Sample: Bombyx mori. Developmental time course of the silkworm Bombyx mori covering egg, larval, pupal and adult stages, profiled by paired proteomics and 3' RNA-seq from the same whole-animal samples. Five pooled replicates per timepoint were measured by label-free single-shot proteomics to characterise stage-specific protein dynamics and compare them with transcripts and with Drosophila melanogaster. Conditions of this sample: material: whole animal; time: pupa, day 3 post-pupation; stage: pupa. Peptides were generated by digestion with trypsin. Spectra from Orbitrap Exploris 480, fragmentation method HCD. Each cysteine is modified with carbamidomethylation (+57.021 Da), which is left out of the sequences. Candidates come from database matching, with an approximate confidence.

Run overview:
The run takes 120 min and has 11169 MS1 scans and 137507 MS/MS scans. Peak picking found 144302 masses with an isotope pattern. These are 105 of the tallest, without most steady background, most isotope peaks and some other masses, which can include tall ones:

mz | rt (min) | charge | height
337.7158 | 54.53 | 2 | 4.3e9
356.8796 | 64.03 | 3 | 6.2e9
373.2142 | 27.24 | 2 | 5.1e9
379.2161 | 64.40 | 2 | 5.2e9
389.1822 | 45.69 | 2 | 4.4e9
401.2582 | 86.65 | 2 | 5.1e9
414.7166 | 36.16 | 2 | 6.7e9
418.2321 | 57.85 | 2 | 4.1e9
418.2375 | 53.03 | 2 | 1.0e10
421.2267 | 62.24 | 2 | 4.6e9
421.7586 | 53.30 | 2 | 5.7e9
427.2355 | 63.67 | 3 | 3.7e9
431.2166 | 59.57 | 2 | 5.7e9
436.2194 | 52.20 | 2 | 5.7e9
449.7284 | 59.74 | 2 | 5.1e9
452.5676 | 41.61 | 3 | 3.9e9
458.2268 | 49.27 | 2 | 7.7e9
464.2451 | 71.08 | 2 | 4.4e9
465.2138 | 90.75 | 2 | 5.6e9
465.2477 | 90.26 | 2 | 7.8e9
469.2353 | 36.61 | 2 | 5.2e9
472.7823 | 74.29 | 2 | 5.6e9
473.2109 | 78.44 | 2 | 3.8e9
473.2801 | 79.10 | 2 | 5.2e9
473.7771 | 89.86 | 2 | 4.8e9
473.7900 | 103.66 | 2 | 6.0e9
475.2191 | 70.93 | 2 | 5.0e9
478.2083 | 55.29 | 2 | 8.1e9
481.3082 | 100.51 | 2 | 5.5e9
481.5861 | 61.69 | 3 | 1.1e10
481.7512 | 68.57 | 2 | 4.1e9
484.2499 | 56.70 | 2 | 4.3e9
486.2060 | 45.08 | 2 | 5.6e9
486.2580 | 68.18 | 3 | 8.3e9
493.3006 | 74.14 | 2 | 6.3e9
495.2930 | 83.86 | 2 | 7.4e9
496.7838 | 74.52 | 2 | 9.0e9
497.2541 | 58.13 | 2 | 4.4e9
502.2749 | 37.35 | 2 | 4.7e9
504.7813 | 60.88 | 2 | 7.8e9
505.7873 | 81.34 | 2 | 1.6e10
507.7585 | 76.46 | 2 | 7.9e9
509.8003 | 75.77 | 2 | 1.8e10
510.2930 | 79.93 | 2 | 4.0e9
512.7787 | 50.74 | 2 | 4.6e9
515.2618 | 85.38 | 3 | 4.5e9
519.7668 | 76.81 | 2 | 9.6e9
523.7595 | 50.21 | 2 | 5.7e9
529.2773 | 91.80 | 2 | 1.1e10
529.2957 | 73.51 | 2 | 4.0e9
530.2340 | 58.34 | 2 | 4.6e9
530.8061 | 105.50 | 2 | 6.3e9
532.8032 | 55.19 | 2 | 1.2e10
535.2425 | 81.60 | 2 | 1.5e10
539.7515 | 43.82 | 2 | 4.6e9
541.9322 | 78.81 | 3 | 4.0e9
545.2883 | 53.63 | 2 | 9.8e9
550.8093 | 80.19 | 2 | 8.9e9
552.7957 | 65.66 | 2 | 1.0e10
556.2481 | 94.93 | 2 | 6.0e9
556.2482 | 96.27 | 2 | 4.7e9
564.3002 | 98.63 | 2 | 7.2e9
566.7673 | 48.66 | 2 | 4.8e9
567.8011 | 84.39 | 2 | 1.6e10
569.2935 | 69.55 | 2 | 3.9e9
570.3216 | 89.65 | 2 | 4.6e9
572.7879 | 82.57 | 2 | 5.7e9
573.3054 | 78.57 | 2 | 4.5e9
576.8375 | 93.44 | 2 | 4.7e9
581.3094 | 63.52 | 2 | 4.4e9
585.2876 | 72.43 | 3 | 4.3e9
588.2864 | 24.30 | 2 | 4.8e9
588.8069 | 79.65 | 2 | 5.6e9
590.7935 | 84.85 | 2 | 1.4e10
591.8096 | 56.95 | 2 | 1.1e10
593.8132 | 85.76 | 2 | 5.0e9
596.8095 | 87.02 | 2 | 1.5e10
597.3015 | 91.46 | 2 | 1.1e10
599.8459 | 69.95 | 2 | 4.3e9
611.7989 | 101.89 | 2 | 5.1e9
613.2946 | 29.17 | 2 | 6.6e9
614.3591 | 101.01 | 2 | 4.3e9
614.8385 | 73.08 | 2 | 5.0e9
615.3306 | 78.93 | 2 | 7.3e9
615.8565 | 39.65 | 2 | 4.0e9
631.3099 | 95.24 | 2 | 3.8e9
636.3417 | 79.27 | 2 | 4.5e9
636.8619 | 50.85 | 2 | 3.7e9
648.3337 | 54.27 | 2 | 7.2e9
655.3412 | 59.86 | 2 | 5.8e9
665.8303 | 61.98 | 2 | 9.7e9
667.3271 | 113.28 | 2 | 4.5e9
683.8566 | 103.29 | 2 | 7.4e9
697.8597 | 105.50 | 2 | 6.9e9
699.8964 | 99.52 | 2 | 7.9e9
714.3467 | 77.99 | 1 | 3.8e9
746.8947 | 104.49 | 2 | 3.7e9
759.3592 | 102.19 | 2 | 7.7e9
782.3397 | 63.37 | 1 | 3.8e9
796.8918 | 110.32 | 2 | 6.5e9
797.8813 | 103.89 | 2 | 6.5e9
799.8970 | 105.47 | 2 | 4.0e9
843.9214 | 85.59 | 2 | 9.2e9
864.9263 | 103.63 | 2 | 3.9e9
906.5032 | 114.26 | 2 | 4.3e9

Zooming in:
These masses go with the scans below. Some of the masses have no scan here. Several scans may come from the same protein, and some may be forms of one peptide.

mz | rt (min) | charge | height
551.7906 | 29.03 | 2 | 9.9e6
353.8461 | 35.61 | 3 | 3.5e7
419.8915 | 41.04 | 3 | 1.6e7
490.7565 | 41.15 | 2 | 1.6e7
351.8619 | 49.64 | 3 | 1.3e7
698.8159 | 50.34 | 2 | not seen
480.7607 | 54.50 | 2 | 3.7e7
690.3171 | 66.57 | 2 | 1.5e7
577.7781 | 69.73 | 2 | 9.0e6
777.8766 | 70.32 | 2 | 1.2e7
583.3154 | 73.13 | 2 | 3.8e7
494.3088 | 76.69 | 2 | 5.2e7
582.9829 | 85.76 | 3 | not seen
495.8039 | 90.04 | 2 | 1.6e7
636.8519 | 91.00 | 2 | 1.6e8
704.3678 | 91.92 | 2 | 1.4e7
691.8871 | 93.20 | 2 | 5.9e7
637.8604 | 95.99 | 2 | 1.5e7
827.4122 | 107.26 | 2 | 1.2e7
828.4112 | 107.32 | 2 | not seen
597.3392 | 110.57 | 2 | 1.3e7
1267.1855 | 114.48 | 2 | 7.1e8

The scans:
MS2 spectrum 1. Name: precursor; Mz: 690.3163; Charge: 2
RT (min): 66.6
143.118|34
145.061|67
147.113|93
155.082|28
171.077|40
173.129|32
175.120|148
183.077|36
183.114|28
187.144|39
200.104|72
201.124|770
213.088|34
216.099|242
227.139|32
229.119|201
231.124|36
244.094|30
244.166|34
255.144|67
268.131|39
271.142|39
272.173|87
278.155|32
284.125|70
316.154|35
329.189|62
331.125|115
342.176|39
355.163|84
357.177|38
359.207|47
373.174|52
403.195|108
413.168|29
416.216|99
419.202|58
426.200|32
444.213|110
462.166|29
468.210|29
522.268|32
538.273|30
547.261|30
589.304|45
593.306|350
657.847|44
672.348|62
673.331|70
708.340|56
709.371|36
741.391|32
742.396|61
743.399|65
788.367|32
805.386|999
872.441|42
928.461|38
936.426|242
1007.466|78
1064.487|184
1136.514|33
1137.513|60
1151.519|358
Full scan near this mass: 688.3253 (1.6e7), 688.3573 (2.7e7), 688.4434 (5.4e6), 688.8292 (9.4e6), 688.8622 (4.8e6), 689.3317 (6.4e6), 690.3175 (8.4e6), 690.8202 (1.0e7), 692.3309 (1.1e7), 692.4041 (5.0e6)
Best hit: DISGAMPDAYSPR
How sure: 99%
Close rivals: n/a
Protein: Valine--tRNA ligase (A0A8R1WFH8)
Peaks accounted for: {"145.061": "internal SG", "175.120": "y1", "201.124": "a2", "213.088": "internal PD", "216.099": "internal SGA", "229.119": "b2", "255.144": "y2-NH3", "272.173": "y2", "284.125": "internal PDA", "316.154": "b3", "342.176": "y3-NH3", "355.163": "b4-H2O", "359.207": "y3", "373.174": "b4", "403.195": "y7²⁺", "416.216": "a5", "426.200": "b5-H2O", "444.213": "b5", "522.268": "y4", "593.306": "y5", "708.340": "y6", "788.367": "y7-NH3", "805.386": "y7", "936.426": "y8", "1007.466": "y9", "1064.487": "y10", "1151.519": "y11"}

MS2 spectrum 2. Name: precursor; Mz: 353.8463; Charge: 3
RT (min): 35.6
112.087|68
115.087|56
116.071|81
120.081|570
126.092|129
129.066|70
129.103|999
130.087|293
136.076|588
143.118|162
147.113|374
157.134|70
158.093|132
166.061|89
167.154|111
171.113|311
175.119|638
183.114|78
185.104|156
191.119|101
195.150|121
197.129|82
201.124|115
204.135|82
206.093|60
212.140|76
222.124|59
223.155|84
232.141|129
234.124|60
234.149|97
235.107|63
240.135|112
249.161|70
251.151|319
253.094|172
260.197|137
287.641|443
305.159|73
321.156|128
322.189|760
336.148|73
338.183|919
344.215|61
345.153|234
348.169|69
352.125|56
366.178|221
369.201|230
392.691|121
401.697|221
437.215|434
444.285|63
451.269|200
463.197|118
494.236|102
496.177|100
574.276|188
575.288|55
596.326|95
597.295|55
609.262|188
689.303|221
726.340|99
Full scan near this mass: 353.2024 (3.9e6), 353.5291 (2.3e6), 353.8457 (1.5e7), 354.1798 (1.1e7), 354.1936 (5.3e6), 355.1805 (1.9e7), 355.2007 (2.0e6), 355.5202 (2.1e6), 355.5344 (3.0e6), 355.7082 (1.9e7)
Best hit: LHDAGDIYR
How sure: 99%
Close rivals: n/a
Protein: Valine--tRNA ligase (A0A8R1WFH8)
Peaks accounted for: {"112.087": "imm(R-NH3)", "136.076": "imm(Y)", "158.093": "y1-NH3", "175.119": "y1", "223.155": "a2", "251.151": "b2", "321.156": "y2-NH3", "338.183": "y2", "348.169": "parent-NH3³⁺", "366.178": "b3", "437.215": "b4", "451.269": "y3", "494.236": "b5", "609.262": "b6"}

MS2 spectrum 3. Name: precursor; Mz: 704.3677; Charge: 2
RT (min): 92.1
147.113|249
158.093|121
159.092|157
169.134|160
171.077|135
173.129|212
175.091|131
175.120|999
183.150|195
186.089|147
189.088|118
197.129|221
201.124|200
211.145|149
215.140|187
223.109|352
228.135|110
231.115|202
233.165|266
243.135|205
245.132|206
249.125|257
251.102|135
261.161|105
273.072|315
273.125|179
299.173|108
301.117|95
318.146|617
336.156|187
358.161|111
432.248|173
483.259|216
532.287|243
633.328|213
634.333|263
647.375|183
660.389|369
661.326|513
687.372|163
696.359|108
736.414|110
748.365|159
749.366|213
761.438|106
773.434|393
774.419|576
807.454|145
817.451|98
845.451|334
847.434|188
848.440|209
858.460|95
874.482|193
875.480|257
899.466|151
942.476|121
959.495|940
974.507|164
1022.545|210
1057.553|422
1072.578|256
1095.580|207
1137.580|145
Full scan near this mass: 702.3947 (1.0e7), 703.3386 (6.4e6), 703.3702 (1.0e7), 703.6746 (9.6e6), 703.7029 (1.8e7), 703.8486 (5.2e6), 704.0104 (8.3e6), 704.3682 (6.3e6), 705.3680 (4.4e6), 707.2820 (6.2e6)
Best hit: STFINAIEAATNR
How sure: 99%
Close rivals: n/a
Protein: Pyrroline-5-carboxylate reductase (A0A8R2QS62)
Peaks accounted for: {"158.093": "y1-NH3", "171.077": "b2-H2O", "175.120": "y1", "189.088": "b2", "299.173": "internal INA", "318.146": "b3-H2O", "336.156": "b3", "532.287": "y5", "661.326": "y6", "774.419": "y7", "845.451": "y8", "959.495": "y9", "1072.578": "y10"}

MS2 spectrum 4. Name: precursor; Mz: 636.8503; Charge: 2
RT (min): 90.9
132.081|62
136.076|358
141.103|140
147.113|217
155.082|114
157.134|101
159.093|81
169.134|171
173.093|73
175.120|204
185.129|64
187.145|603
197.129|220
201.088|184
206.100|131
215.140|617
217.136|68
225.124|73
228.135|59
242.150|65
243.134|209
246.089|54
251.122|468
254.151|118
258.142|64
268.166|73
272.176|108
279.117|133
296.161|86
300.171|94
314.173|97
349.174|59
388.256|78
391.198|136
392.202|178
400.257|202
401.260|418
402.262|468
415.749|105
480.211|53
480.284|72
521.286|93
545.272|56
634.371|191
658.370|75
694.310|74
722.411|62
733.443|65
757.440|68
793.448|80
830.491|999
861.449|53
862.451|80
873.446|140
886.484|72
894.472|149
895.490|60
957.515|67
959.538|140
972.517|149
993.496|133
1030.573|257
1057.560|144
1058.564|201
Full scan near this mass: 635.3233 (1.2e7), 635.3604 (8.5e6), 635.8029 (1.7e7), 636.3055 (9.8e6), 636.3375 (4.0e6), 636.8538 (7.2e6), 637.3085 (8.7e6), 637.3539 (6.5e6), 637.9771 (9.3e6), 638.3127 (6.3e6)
Best hit: ELAEPVLQFAR
How sure: 90%
Close rivals: n/a
Peaks accounted for: {"175.120": "y1", "215.140": "a2", "225.124": "b2-H2O", "243.134": "b2", "296.161": "b3-H2O", "314.173": "b3", "415.749": "y7²⁺", "521.286": "y4", "634.371": "y5", "733.443": "y6", "830.491": "y7", "959.538": "y8", "1030.573": "y9"}

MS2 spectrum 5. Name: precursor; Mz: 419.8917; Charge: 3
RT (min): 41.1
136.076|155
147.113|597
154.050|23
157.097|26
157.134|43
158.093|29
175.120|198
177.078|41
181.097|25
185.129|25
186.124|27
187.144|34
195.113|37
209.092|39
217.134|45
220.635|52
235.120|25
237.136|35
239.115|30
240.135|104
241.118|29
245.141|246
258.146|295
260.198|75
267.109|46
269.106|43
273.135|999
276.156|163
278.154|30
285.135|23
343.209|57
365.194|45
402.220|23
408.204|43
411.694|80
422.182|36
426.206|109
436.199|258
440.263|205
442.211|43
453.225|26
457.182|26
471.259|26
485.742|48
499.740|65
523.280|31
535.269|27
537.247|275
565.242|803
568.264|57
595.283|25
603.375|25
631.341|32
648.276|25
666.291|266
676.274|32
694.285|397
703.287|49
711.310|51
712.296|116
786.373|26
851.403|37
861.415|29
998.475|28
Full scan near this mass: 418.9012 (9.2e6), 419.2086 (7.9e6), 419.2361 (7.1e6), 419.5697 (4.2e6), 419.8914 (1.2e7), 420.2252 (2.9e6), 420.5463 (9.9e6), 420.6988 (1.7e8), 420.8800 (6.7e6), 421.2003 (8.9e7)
Best hit: HELGREEFIK
How sure: 90%
Close rivals: n/a
Protein: Valine--tRNA ligase (A0A8R1WFH8)
Peaks accounted for: {"147.113": "y1", "239.115": "a2", "260.198": "y2", "267.109": "b2", "426.206": "b7²⁺", "499.740": "b8²⁺", "851.403": "b7", "998.475": "b8"}

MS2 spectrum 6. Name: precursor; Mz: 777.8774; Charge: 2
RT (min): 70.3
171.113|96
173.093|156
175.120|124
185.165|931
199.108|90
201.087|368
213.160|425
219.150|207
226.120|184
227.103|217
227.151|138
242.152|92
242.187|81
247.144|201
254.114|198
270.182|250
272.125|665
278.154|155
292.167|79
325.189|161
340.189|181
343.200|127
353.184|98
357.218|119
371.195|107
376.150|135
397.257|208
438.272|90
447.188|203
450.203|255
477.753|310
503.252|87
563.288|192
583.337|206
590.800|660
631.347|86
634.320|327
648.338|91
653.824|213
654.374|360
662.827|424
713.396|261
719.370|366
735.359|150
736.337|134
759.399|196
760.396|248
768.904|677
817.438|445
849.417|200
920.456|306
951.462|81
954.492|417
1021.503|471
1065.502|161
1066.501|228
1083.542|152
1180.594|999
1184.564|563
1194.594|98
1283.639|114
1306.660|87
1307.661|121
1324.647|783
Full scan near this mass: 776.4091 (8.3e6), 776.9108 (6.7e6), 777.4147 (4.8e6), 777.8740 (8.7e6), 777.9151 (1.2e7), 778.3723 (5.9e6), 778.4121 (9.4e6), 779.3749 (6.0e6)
Best hit: EAAVYTANTALGDMK
How sure: 99%
Close rivals: n/a
Protein: Valine--tRNA ligase (A0A8R1WFH8)
Peaks accounted for: {"173.093": "a2", "201.087": "b2", "242.152": "internal AAV", "254.114": "b3-H2O", "272.125": "b3", "278.154": "y2", "343.200": "a4", "353.184": "b4-H2O", "371.195": "b4", "376.150": "y3-NH3", "450.203": "y4", "563.288": "y5", "634.320": "y6", "849.417": "y8", "920.456": "y9", "1021.503": "y10", "1184.564": "y11", "1283.639": "y12"}

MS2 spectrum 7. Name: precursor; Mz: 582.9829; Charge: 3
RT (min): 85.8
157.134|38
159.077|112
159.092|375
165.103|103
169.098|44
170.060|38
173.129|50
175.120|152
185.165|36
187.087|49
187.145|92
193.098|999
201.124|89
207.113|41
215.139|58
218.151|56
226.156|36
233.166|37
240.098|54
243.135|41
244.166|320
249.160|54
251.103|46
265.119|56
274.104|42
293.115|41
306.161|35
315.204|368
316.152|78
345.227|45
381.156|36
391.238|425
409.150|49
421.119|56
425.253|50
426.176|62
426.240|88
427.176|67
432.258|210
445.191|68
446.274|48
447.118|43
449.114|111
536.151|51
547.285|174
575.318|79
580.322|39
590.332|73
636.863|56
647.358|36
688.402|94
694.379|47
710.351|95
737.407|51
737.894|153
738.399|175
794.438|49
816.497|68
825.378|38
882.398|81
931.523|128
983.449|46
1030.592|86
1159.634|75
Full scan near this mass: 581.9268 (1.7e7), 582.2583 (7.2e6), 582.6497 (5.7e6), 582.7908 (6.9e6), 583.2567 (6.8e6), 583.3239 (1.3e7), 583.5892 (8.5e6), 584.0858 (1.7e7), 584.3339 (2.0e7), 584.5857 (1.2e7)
Best hit: SAISDIEVDKLELTGR picked at isotope +1
How sure: 98%
Close rivals: n/a
Protein: Valine--tRNA ligase (A0A8R1WFH8)
Peaks accounted for: {"159.077": "b2", "175.120": "y1", "244.166": "a3", "316.152": "internal ISD", "445.191": "internal SDIE", "446.274": "y4", "575.318": "y5", "580.322": "y10²⁺", "636.863": "y11²⁺", "688.402": "y6", "694.379": "y12²⁺", "737.894": "y13²⁺", "738.399": "y13²⁺ M+1", "794.438": "y14²⁺", "816.497": "y7", "931.523": "y8", "1030.592": "y9", "1159.634": "y10"}

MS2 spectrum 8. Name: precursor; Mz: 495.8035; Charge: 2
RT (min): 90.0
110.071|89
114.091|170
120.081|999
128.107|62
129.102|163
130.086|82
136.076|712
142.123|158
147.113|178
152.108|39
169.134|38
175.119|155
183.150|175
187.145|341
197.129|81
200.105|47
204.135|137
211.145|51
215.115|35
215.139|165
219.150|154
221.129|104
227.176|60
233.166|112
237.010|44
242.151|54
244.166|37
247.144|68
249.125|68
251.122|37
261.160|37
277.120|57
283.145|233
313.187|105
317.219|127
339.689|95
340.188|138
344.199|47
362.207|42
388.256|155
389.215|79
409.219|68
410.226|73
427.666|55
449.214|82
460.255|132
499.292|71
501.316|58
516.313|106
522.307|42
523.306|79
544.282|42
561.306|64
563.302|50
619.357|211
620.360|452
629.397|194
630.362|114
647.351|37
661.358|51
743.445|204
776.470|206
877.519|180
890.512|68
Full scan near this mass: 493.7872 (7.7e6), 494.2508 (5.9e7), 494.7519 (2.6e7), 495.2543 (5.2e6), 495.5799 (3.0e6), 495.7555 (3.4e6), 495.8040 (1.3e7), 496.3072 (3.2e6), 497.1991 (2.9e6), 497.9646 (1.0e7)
Best hit: ITFLQAIGK
How sure: 99%
Close rivals: n/a
Protein: Solute carrier family 12 member 8 (101737594, A0A8R1WMM4)
Peaks accounted for: {"120.081": "imm(F)", "129.102": "y1-H2O", "130.086": "y1-NH3", "147.113": "y1", "187.145": "a2", "197.129": "b2-H2O", "204.135": "y2", "215.139": "b2", "242.151": "internal AIG", "313.187": "internal LQA", "317.219": "y3", "344.199": "b3-H2O", "362.207": "b3", "388.256": "y4", "460.255": "internal FLQA", "499.292": "y5-NH3", "516.313": "y5", "629.397": "y6", "776.470": "y7", "877.519": "y8"}

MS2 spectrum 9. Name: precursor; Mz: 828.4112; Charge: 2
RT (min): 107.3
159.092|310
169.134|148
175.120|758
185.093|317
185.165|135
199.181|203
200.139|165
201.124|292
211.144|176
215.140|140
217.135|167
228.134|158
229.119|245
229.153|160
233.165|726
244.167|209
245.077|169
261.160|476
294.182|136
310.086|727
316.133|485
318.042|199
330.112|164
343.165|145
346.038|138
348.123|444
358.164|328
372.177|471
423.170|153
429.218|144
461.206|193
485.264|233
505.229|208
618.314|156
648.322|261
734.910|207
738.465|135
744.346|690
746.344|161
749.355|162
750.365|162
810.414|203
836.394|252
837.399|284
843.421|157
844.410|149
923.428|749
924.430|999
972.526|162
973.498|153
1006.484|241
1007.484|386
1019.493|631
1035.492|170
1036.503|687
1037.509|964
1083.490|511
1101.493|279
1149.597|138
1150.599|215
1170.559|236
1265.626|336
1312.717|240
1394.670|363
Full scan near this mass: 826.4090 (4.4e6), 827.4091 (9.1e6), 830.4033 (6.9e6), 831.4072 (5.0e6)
Best hit: FLEDLLSSTALCER picked at isotope +2
How sure: 99%
Close rivals: n/a
Protein: Pyrroline-5-carboxylate reductase (A0A8R2QS62)
Peaks accounted for: {"175.120": "y1", "233.165": "a2", "261.160": "b2", "358.164": "internal LED", "505.229": "b4", "618.314": "b5", "648.322": "y5", "749.355": "y6", "750.365": "y6 M+1", "836.394": "y7", "837.399": "y7 M+1", "923.428": "y8", "924.430": "y8 M+1", "1019.493": "y9-NH3", "1036.503": "y9", "1037.509": "y9 M+1", "1149.597": "y10", "1150.599": "y10 M+1"}

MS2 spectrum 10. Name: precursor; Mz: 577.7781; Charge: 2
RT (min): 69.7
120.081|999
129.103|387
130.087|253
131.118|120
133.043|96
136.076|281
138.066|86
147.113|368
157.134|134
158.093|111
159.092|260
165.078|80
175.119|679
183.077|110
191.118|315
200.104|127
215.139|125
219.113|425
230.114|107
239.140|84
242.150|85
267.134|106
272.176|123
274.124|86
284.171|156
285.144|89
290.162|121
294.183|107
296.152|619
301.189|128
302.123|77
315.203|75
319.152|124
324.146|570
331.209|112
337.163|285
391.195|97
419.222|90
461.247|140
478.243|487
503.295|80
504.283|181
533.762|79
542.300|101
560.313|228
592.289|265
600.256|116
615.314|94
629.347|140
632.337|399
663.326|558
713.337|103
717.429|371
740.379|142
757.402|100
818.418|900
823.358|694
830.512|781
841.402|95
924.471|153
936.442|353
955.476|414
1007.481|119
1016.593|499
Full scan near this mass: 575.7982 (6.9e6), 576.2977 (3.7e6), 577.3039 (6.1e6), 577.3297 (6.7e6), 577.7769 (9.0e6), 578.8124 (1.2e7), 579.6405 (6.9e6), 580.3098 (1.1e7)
Best hit: FALCAMTQGR
How sure: 99%
Close rivals: n/a
Protein: Valine--tRNA ligase (A0A8R1WFH8)
Peaks accounted for: {"120.081": "imm(F)", "133.043": "imm(C(cam))", "158.093": "y1-NH3", "175.119": "y1", "191.118": "a2", "219.113": "b2", "461.247": "y4", "592.289": "y5", "663.326": "y6", "823.358": "y7", "936.442": "y8", "1007.481": "y9"}

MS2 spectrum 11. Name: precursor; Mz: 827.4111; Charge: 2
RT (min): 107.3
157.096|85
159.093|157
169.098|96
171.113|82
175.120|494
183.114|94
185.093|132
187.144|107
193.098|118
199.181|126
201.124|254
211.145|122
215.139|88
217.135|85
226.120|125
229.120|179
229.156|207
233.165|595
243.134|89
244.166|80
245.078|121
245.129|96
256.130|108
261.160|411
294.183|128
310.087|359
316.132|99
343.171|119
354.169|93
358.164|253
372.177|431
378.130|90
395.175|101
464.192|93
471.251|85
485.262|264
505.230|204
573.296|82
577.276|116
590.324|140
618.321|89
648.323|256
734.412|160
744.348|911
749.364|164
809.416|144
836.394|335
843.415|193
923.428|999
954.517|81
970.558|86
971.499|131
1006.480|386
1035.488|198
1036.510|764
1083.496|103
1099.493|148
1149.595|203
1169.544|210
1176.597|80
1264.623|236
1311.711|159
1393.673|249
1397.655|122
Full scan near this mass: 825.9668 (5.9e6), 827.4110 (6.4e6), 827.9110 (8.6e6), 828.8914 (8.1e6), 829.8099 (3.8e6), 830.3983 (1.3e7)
Best hit: FLEDLLSSTALCER
How sure: 99%
Close rivals: n/a
Protein: Pyrroline-5-carboxylate reductase (A0A8R2QS62)
Peaks accounted for: {"175.120": "y1", "233.165": "a2", "261.160": "b2", "358.164": "internal LED", "464.192": "y3", "505.230": "b4", "577.276": "y4", "590.324": "a5", "618.321": "b5", "749.364": "y6", "836.394": "y7", "923.428": "y8", "1036.510": "y9", "1149.595": "y10", "1264.623": "y11", "1393.673": "y12"}

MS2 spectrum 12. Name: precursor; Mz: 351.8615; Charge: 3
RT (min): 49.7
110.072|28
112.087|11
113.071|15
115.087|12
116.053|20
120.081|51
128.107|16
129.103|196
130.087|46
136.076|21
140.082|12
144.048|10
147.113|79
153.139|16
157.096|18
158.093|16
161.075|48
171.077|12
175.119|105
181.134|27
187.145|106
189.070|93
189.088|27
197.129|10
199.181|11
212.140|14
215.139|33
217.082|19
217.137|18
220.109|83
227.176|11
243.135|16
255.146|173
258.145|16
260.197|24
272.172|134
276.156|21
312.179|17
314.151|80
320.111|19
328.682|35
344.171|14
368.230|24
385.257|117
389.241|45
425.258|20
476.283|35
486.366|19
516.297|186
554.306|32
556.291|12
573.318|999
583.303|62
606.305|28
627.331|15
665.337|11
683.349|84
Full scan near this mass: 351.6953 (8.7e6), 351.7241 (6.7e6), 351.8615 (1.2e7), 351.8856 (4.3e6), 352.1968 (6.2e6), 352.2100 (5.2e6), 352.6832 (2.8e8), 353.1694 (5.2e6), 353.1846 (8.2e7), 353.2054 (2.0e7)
Best hit: GVTLEELHR
How sure: 99%
Close rivals: n/a
Protein: Valine--tRNA ligase (A0A8R1WFH8)
Peaks accounted for: {"110.072": "imm(H)", "112.087": "imm(R-NH3)", "129.103": "a2", "157.096": "b2", "158.093": "y1-NH3", "175.119": "y1", "258.145": "b3", "312.179": "y2", "425.258": "y3", "554.306": "y4", "665.337": "y5-H2O", "683.349": "y5"}

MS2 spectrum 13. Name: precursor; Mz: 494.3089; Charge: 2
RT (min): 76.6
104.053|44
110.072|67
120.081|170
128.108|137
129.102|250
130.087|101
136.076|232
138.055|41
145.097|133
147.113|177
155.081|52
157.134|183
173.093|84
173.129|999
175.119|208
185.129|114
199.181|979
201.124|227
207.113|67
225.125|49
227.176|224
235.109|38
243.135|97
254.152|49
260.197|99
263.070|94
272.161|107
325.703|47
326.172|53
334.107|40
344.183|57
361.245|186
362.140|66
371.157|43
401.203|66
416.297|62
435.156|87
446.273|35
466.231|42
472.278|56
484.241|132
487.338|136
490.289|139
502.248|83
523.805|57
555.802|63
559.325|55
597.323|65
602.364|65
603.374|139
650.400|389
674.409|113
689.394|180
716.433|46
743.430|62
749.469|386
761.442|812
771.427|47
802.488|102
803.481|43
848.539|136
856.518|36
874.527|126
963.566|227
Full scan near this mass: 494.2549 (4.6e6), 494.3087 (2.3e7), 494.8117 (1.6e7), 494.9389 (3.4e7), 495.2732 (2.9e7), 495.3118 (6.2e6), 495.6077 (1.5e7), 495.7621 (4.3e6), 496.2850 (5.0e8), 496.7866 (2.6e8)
Best hit: LLSAIETLK
How sure: 99%
Close rivals: n/a
Protein: Valine--tRNA ligase (A0A8R1WFH8)
Peaks accounted for: {"129.102": "y1-H2O", "130.087": "y1-NH3", "147.113": "y1", "199.181": "a2", "227.176": "b2", "254.152": "internal LSA-H2O", "260.197": "y2", "272.161": "internal LSA", "326.172": "internal IET-H2O", "344.183": "internal IET", "361.245": "y3", "401.203": "internal SAIE", "472.278": "y4-H2O", "490.289": "y4", "603.374": "y5", "674.409": "y6", "743.430": "y7-H2O", "761.442": "y7", "856.518": "y8-H2O", "874.527": "y8"}
Looks chimeric with: TVTAM[+15.9949]DVVYALKR [z=3] - y1 175.119, b2 201.124, y3 416.297, y4 487.338, y5 650.400, y6 749.469, y7 848.539, y8 963.566

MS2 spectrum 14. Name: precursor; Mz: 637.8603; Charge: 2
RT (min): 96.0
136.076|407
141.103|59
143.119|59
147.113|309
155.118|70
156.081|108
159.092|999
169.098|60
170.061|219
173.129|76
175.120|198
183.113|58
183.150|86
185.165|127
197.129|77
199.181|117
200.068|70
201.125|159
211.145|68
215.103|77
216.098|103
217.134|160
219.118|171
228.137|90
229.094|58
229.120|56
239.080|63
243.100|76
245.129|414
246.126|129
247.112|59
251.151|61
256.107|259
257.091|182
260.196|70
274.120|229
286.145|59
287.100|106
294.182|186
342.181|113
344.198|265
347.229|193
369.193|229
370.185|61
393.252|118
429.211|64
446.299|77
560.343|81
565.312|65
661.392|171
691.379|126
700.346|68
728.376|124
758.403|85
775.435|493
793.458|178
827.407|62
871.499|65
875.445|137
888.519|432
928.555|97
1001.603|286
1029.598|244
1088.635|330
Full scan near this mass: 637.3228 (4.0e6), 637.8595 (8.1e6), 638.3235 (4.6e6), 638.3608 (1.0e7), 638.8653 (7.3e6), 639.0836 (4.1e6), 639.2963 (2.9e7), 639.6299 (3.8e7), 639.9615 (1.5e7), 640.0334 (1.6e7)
Best hit: WSLLNTNVSIK
How sure: 99%
Close rivals: n/a
Protein: Pyrroline-5-carboxylate reductase (A0A8R2QS62)
Peaks accounted for: {"147.113": "y1", "159.092": "imm(W)", "173.129": "internal SL-CO", "183.113": "internal SL-H2O", "201.125": "internal SL", "216.098": "internal NT", "228.137": "internal LN", "246.126": "a2", "256.107": "b2-H2O", "260.196": "y2", "274.120": "b2", "347.229": "y3", "369.193": "b3-H2O", "429.211": "internal NTNV", "446.299": "y4", "560.343": "y5", "661.392": "y6", "758.403": "y7-NH3", "775.435": "y7", "871.499": "y8-NH3", "888.519": "y8", "1001.603": "y9", "1088.635": "y10"}

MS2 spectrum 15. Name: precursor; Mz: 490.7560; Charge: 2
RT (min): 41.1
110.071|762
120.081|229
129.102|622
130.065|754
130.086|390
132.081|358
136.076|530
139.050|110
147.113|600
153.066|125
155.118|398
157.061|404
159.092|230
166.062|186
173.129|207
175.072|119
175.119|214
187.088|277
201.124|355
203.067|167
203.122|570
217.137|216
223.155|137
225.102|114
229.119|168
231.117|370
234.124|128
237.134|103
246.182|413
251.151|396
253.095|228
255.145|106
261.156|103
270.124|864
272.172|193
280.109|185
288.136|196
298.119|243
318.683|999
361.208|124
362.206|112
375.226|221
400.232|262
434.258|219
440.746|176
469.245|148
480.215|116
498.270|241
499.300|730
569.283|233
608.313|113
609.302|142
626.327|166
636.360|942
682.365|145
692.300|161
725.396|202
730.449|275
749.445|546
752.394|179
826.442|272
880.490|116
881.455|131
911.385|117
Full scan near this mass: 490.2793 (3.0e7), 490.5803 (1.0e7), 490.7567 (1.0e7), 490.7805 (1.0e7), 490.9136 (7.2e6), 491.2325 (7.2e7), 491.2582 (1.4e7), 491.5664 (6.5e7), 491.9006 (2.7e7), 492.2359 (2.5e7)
Best hit: VEYNLTNK
How sure: 65%
Close rivals: something unlisted (35%)
Protein: Valine--tRNA ligase (A0A8R1WFH8), if the peptide is right
Peaks accounted for: {"129.102": "y1-H2O", "130.086": "y1-NH3", "136.076": "imm(Y)", "147.113": "y1", "201.124": "a2", "229.119": "b2", "261.156": "y2", "362.206": "y3", "752.394": "y6"}
Looks chimeric with: EWSDQTVQHDVK [z=3] - y2 246.182, y3 361.208, y4 498.270, y5 626.327, y6 725.396, y7 826.442

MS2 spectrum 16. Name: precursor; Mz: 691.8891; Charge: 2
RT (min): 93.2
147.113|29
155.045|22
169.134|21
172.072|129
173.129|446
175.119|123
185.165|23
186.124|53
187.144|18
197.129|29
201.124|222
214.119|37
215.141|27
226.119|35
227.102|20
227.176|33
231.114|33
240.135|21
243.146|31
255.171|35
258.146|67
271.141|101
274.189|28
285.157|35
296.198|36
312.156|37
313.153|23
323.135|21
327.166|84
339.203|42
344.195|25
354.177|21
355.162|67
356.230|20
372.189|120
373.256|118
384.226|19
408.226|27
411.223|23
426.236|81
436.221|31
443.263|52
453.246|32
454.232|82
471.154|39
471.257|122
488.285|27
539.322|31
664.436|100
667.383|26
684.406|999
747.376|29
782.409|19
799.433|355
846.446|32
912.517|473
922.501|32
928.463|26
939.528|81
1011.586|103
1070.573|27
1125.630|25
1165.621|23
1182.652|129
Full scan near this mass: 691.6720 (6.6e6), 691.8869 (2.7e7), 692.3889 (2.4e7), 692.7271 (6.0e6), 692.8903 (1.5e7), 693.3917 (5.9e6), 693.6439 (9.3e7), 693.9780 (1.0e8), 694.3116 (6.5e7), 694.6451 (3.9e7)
Best hit: SLGNVIDPVDVVR
How sure: 99%
Close rivals: n/a
Protein: Valine--tRNA ligase (A0A8R1WFH8)
Peaks accounted for: {"169.134": "internal PV-CO", "172.072": "internal GN", "173.129": "a2", "175.119": "y1", "186.124": "internal NV-CO", "197.129": "internal PV", "201.124": "b2", "214.119": "internal NV", "240.135": "b3-H2O", "258.146": "b3", "271.141": "internal GNV", "274.189": "y2", "285.157": "internal LGN", "312.156": "internal DPV", "344.195": "a4", "354.177": "b4-H2O", "355.162": "b4-NH3", "356.230": "y3-NH3", "372.189": "b4", "373.256": "y3", "384.226": "internal LGNV", "411.223": "internal PVDV", "443.263": "a5", "453.246": "b5-H2O", "454.232": "b5-NH3", "471.257": "b5", "488.285": "y4", "667.383": "y6-NH3", "684.406": "y6", "782.409": "y7-NH3", "799.433": "y7", "912.517": "y8", "1011.586": "y9", "1125.630": "y10", "1165.621": "y11-NH3", "1182.652": "y11"}

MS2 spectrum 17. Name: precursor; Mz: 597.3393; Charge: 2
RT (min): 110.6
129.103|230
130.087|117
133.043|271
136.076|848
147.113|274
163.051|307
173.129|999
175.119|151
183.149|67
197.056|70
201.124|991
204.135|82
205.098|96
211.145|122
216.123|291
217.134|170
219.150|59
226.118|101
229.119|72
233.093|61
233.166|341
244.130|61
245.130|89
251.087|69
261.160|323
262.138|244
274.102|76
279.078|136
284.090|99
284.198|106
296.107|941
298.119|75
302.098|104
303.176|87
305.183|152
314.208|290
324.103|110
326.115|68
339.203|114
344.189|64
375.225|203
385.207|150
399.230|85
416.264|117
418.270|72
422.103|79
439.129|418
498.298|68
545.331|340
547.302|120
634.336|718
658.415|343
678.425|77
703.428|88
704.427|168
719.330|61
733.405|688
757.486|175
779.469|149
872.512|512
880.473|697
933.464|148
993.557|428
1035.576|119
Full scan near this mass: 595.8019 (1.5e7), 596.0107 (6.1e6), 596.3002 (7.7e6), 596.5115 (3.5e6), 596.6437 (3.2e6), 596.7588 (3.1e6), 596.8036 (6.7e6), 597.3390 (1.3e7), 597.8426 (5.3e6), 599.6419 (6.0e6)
Best hit: SILFVSMLAGR
How sure: 99%
Close rivals: n/a
Protein: Pyrroline-5-carboxylate reductase (A0A8R2QS62)
Peaks accounted for: {"173.129": "a2", "175.119": "y1", "201.124": "b2", "303.176": "y3", "314.208": "b3", "416.264": "y4", "547.302": "y5", "634.336": "y6", "733.405": "y7", "880.473": "y8", "993.557": "y9"}

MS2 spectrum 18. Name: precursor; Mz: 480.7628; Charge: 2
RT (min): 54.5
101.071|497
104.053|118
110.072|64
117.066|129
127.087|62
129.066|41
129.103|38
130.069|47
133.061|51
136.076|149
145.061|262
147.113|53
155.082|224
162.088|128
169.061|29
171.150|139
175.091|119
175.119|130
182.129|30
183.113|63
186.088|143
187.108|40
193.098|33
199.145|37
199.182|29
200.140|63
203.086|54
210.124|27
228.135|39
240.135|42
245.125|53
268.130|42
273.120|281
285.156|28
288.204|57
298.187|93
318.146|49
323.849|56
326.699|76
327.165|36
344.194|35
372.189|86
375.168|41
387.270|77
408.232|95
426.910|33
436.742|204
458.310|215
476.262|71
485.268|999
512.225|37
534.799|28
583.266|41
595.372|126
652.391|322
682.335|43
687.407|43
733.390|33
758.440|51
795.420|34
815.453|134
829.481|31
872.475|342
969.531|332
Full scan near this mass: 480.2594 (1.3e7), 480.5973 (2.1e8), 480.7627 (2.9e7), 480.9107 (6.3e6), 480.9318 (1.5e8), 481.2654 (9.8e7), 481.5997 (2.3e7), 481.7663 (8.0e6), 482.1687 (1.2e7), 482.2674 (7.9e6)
Best hit: MAADAIAAVK
How sure: 90%
Close rivals: n/a
Protein: Valine--tRNA ligase (A0A8R1WFH8)
Peaks accounted for: {"104.053": "imm(M)", "129.103": "y1-H2O", "147.113": "y1", "175.091": "a2", "203.086": "b2", "687.407": "y7", "758.440": "y8", "829.481": "y9"}

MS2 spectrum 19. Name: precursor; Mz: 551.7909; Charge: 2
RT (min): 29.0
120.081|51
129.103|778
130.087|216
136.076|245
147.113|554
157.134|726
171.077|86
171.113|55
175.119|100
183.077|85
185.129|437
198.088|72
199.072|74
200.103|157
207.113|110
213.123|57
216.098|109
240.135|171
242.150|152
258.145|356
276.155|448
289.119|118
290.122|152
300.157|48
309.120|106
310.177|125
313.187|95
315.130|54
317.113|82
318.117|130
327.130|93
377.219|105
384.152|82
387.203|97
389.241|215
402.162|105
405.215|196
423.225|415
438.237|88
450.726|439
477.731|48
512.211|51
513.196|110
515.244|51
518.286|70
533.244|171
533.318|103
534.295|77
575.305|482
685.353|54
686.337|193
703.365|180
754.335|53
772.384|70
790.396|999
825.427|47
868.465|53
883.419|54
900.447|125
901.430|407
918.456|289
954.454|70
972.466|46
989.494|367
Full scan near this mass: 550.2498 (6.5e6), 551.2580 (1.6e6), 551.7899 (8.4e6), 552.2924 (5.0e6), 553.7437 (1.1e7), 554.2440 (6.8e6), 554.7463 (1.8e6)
Best hit: LAQSQGEIEK
How sure: 99%
Close rivals: n/a
Protein: Valine--tRNA ligase (A0A8R1WFH8)
Peaks accounted for: {"129.103": "y1-H2O", "130.087": "y1-NH3", "147.113": "y1", "157.134": "a2", "185.129": "b2", "198.088": "internal QS-H2O", "200.103": "internal AQ", "216.098": "internal QS", "258.145": "y2-H2O", "276.155": "y2", "300.157": "internal GEI", "313.187": "b3", "315.130": "internal QGE", "389.241": "y3", "402.162": "internal SQGE", "450.726": "y8-H2O²⁺", "518.286": "y4", "575.305": "y5", "685.353": "y6-H2O", "686.337": "y6-NH3", "703.365": "y6", "772.384": "y7-H2O", "790.396": "y7", "900.447": "y8-H2O", "901.430": "y8-NH3", "918.456": "y8", "972.466": "y9-NH3", "989.494": "y9"}

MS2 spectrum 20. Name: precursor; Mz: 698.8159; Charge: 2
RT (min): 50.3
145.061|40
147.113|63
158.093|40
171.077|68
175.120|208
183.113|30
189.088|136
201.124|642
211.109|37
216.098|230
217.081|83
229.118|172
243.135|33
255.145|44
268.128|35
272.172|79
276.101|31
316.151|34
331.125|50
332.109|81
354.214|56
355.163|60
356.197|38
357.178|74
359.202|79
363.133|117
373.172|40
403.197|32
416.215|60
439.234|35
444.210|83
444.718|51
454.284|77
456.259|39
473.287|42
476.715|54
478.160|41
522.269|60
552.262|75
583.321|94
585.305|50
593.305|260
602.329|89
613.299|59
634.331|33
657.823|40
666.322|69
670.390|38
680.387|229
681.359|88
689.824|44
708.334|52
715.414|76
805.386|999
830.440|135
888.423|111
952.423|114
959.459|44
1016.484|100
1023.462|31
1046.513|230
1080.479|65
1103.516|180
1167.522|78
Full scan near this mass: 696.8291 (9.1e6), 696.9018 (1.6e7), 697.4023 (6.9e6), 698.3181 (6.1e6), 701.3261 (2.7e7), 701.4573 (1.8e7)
Best hit: DISGAM[+15.9949]PDAYSPR picked at isotope +1
How sure: 99%
Close rivals: n/a
Protein: Valine--tRNA ligase (A0A8R1WFH8)
Peaks accounted for: {"145.061": "internal SG", "158.093": "y1-NH3", "175.120": "y1", "201.124": "a2", "211.109": "b2-H2O", "216.098": "internal SGA", "229.118": "b2", "255.145": "y2-NH3", "272.172": "y2", "276.101": "internal GAM[+15.9949]", "316.151": "b3", "355.163": "b4-H2O", "359.202": "y3", "363.133": "internal SGAM[+15.9949]", "373.172": "b4", "403.197": "y7²⁺", "416.215": "a5", "444.210": "b5", "444.718": "y8-CH4SO²⁺", "476.715": "y8²⁺", "522.269": "y4", "593.305": "y5", "708.334": "y6", "805.386": "y7", "888.423": "y8-CH4SO", "952.423": "y8", "959.459": "y9-CH4SO", "1016.484": "y10-CH4SO", "1023.462": "y9", "1080.479": "y10", "1103.516": "y11-CH4SO", "1167.522": "y11"}

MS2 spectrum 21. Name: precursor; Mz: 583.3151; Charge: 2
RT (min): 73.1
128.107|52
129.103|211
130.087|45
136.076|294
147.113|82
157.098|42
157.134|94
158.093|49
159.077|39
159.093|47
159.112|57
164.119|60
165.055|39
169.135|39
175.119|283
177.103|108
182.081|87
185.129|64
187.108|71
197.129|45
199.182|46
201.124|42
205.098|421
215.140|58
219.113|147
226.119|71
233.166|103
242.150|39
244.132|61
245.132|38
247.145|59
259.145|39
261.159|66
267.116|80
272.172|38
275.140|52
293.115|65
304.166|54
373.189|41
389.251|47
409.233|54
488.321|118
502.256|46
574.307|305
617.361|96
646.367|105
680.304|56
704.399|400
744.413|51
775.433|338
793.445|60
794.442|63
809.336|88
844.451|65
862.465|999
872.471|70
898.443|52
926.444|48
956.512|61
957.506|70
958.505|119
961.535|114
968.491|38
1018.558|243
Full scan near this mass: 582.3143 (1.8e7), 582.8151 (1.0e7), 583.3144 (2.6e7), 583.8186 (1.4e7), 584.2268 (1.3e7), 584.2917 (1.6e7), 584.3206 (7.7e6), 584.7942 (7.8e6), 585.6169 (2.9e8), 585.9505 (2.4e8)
Best hit: FGVSASEVTLR
How sure: 99%
Close rivals: n/a
Protein: Valine--tRNA ligase (A0A8R1WFH8)
Peaks accounted for: {"129.103": "internal GV-CO", "157.098": "internal GV", "158.093": "y1-NH3", "159.077": "internal SA", "159.112": "internal VS-CO", "175.119": "y1", "177.103": "a2", "187.108": "internal VS", "197.129": "internal TL-H2O", "201.124": "internal VT", "205.098": "b2", "215.140": "internal TL", "226.119": "internal GVS-H2O", "244.132": "internal GVS", "304.166": "b3", "373.189": "b4-H2O", "389.251": "y3", "488.321": "y4", "574.307": "parent-H2O²⁺", "617.361": "y5", "704.399": "y6", "775.433": "y7", "844.451": "y8-H2O", "862.465": "y8", "961.535": "y9", "1018.558": "y10"}

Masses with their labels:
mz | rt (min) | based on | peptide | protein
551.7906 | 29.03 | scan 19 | LAQSQGEIEK | Valine--tRNA ligase (A0A8R1WFH8)
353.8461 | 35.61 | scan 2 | LHDAGDIYR | Valine--tRNA ligase (A0A8R1WFH8)
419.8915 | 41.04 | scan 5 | HELGREEFIK | Valine--tRNA ligase (A0A8R1WFH8)
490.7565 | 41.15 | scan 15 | VEYNLTNK (uncertain) | Valine--tRNA ligase (A0A8R1WFH8), if the peptide is right
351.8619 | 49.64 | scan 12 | GVTLEELHR | Valine--tRNA ligase (A0A8R1WFH8)
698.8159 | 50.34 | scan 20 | DISGAM[+15.9949]PDAYSPR picked at isotope +1 | Valine--tRNA ligase (A0A8R1WFH8)
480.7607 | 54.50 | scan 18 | MAADAIAAVK | Valine--tRNA ligase (A0A8R1WFH8)
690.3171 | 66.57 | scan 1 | DISGAMPDAYSPR | Valine--tRNA ligase (A0A8R1WFH8)
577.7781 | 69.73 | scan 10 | FALCAMTQGR | Valine--tRNA ligase (A0A8R1WFH8)
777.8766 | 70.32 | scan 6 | EAAVYTANTALGDMK | Valine--tRNA ligase (A0A8R1WFH8)
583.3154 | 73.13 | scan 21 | FGVSASEVTLR | Valine--tRNA ligase (A0A8R1WFH8)
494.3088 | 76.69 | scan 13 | LLSAIETLK | Valine--tRNA ligase (A0A8R1WFH8)
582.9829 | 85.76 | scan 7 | SAISDIEVDKLELTGR picked at isotope +1 | Valine--tRNA ligase (A0A8R1WFH8)
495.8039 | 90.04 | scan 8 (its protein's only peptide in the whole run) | ITFLQAIGK | Solute carrier family 12 member 8 (A0A8R1WMM4) (rests on one peptide)
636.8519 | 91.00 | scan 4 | ELAEPVLQFAR | -
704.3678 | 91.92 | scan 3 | STFINAIEAATNR | Pyrroline-5-carboxylate reductase (A0A8R2QS62)
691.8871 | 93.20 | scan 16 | SLGNVIDPVDVVR | Valine--tRNA ligase (A0A8R1WFH8)
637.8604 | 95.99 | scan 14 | WSLLNTNVSIK | Pyrroline-5-carboxylate reductase (A0A8R2QS62)
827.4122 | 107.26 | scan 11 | FLEDLLSSTALCER | Pyrroline-5-carboxylate reductase (A0A8R2QS62)
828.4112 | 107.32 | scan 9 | FLEDLLSSTALCER picked at isotope +2 | Pyrroline-5-carboxylate reductase (A0A8R2QS62)
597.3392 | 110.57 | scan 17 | SILFVSMLAGR | Pyrroline-5-carboxylate reductase (A0A8R2QS62)
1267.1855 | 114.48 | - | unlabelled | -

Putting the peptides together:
- Scans 1, 2, 5, 6, 7, 10, 12, 13, 16, 18, 19, 20 and 21: 12 peptides of Valine--tRNA ligase (A0A8R1WFH8). These scans cover residues 62-89, 191-200, 248-256, 269-284, 469-478, 551-561, 646-667, 704-713 and 1018-1036 of its 1038 residues. Scan 15 may belong here too.
- Scans 3, 9, 11, 14 and 17: 4 peptides of Pyrroline-5-carboxylate reductase (A0A8R2QS62). These scans cover residues 47-57, 96-106, 157-170 and 261-273 of its 280 residues.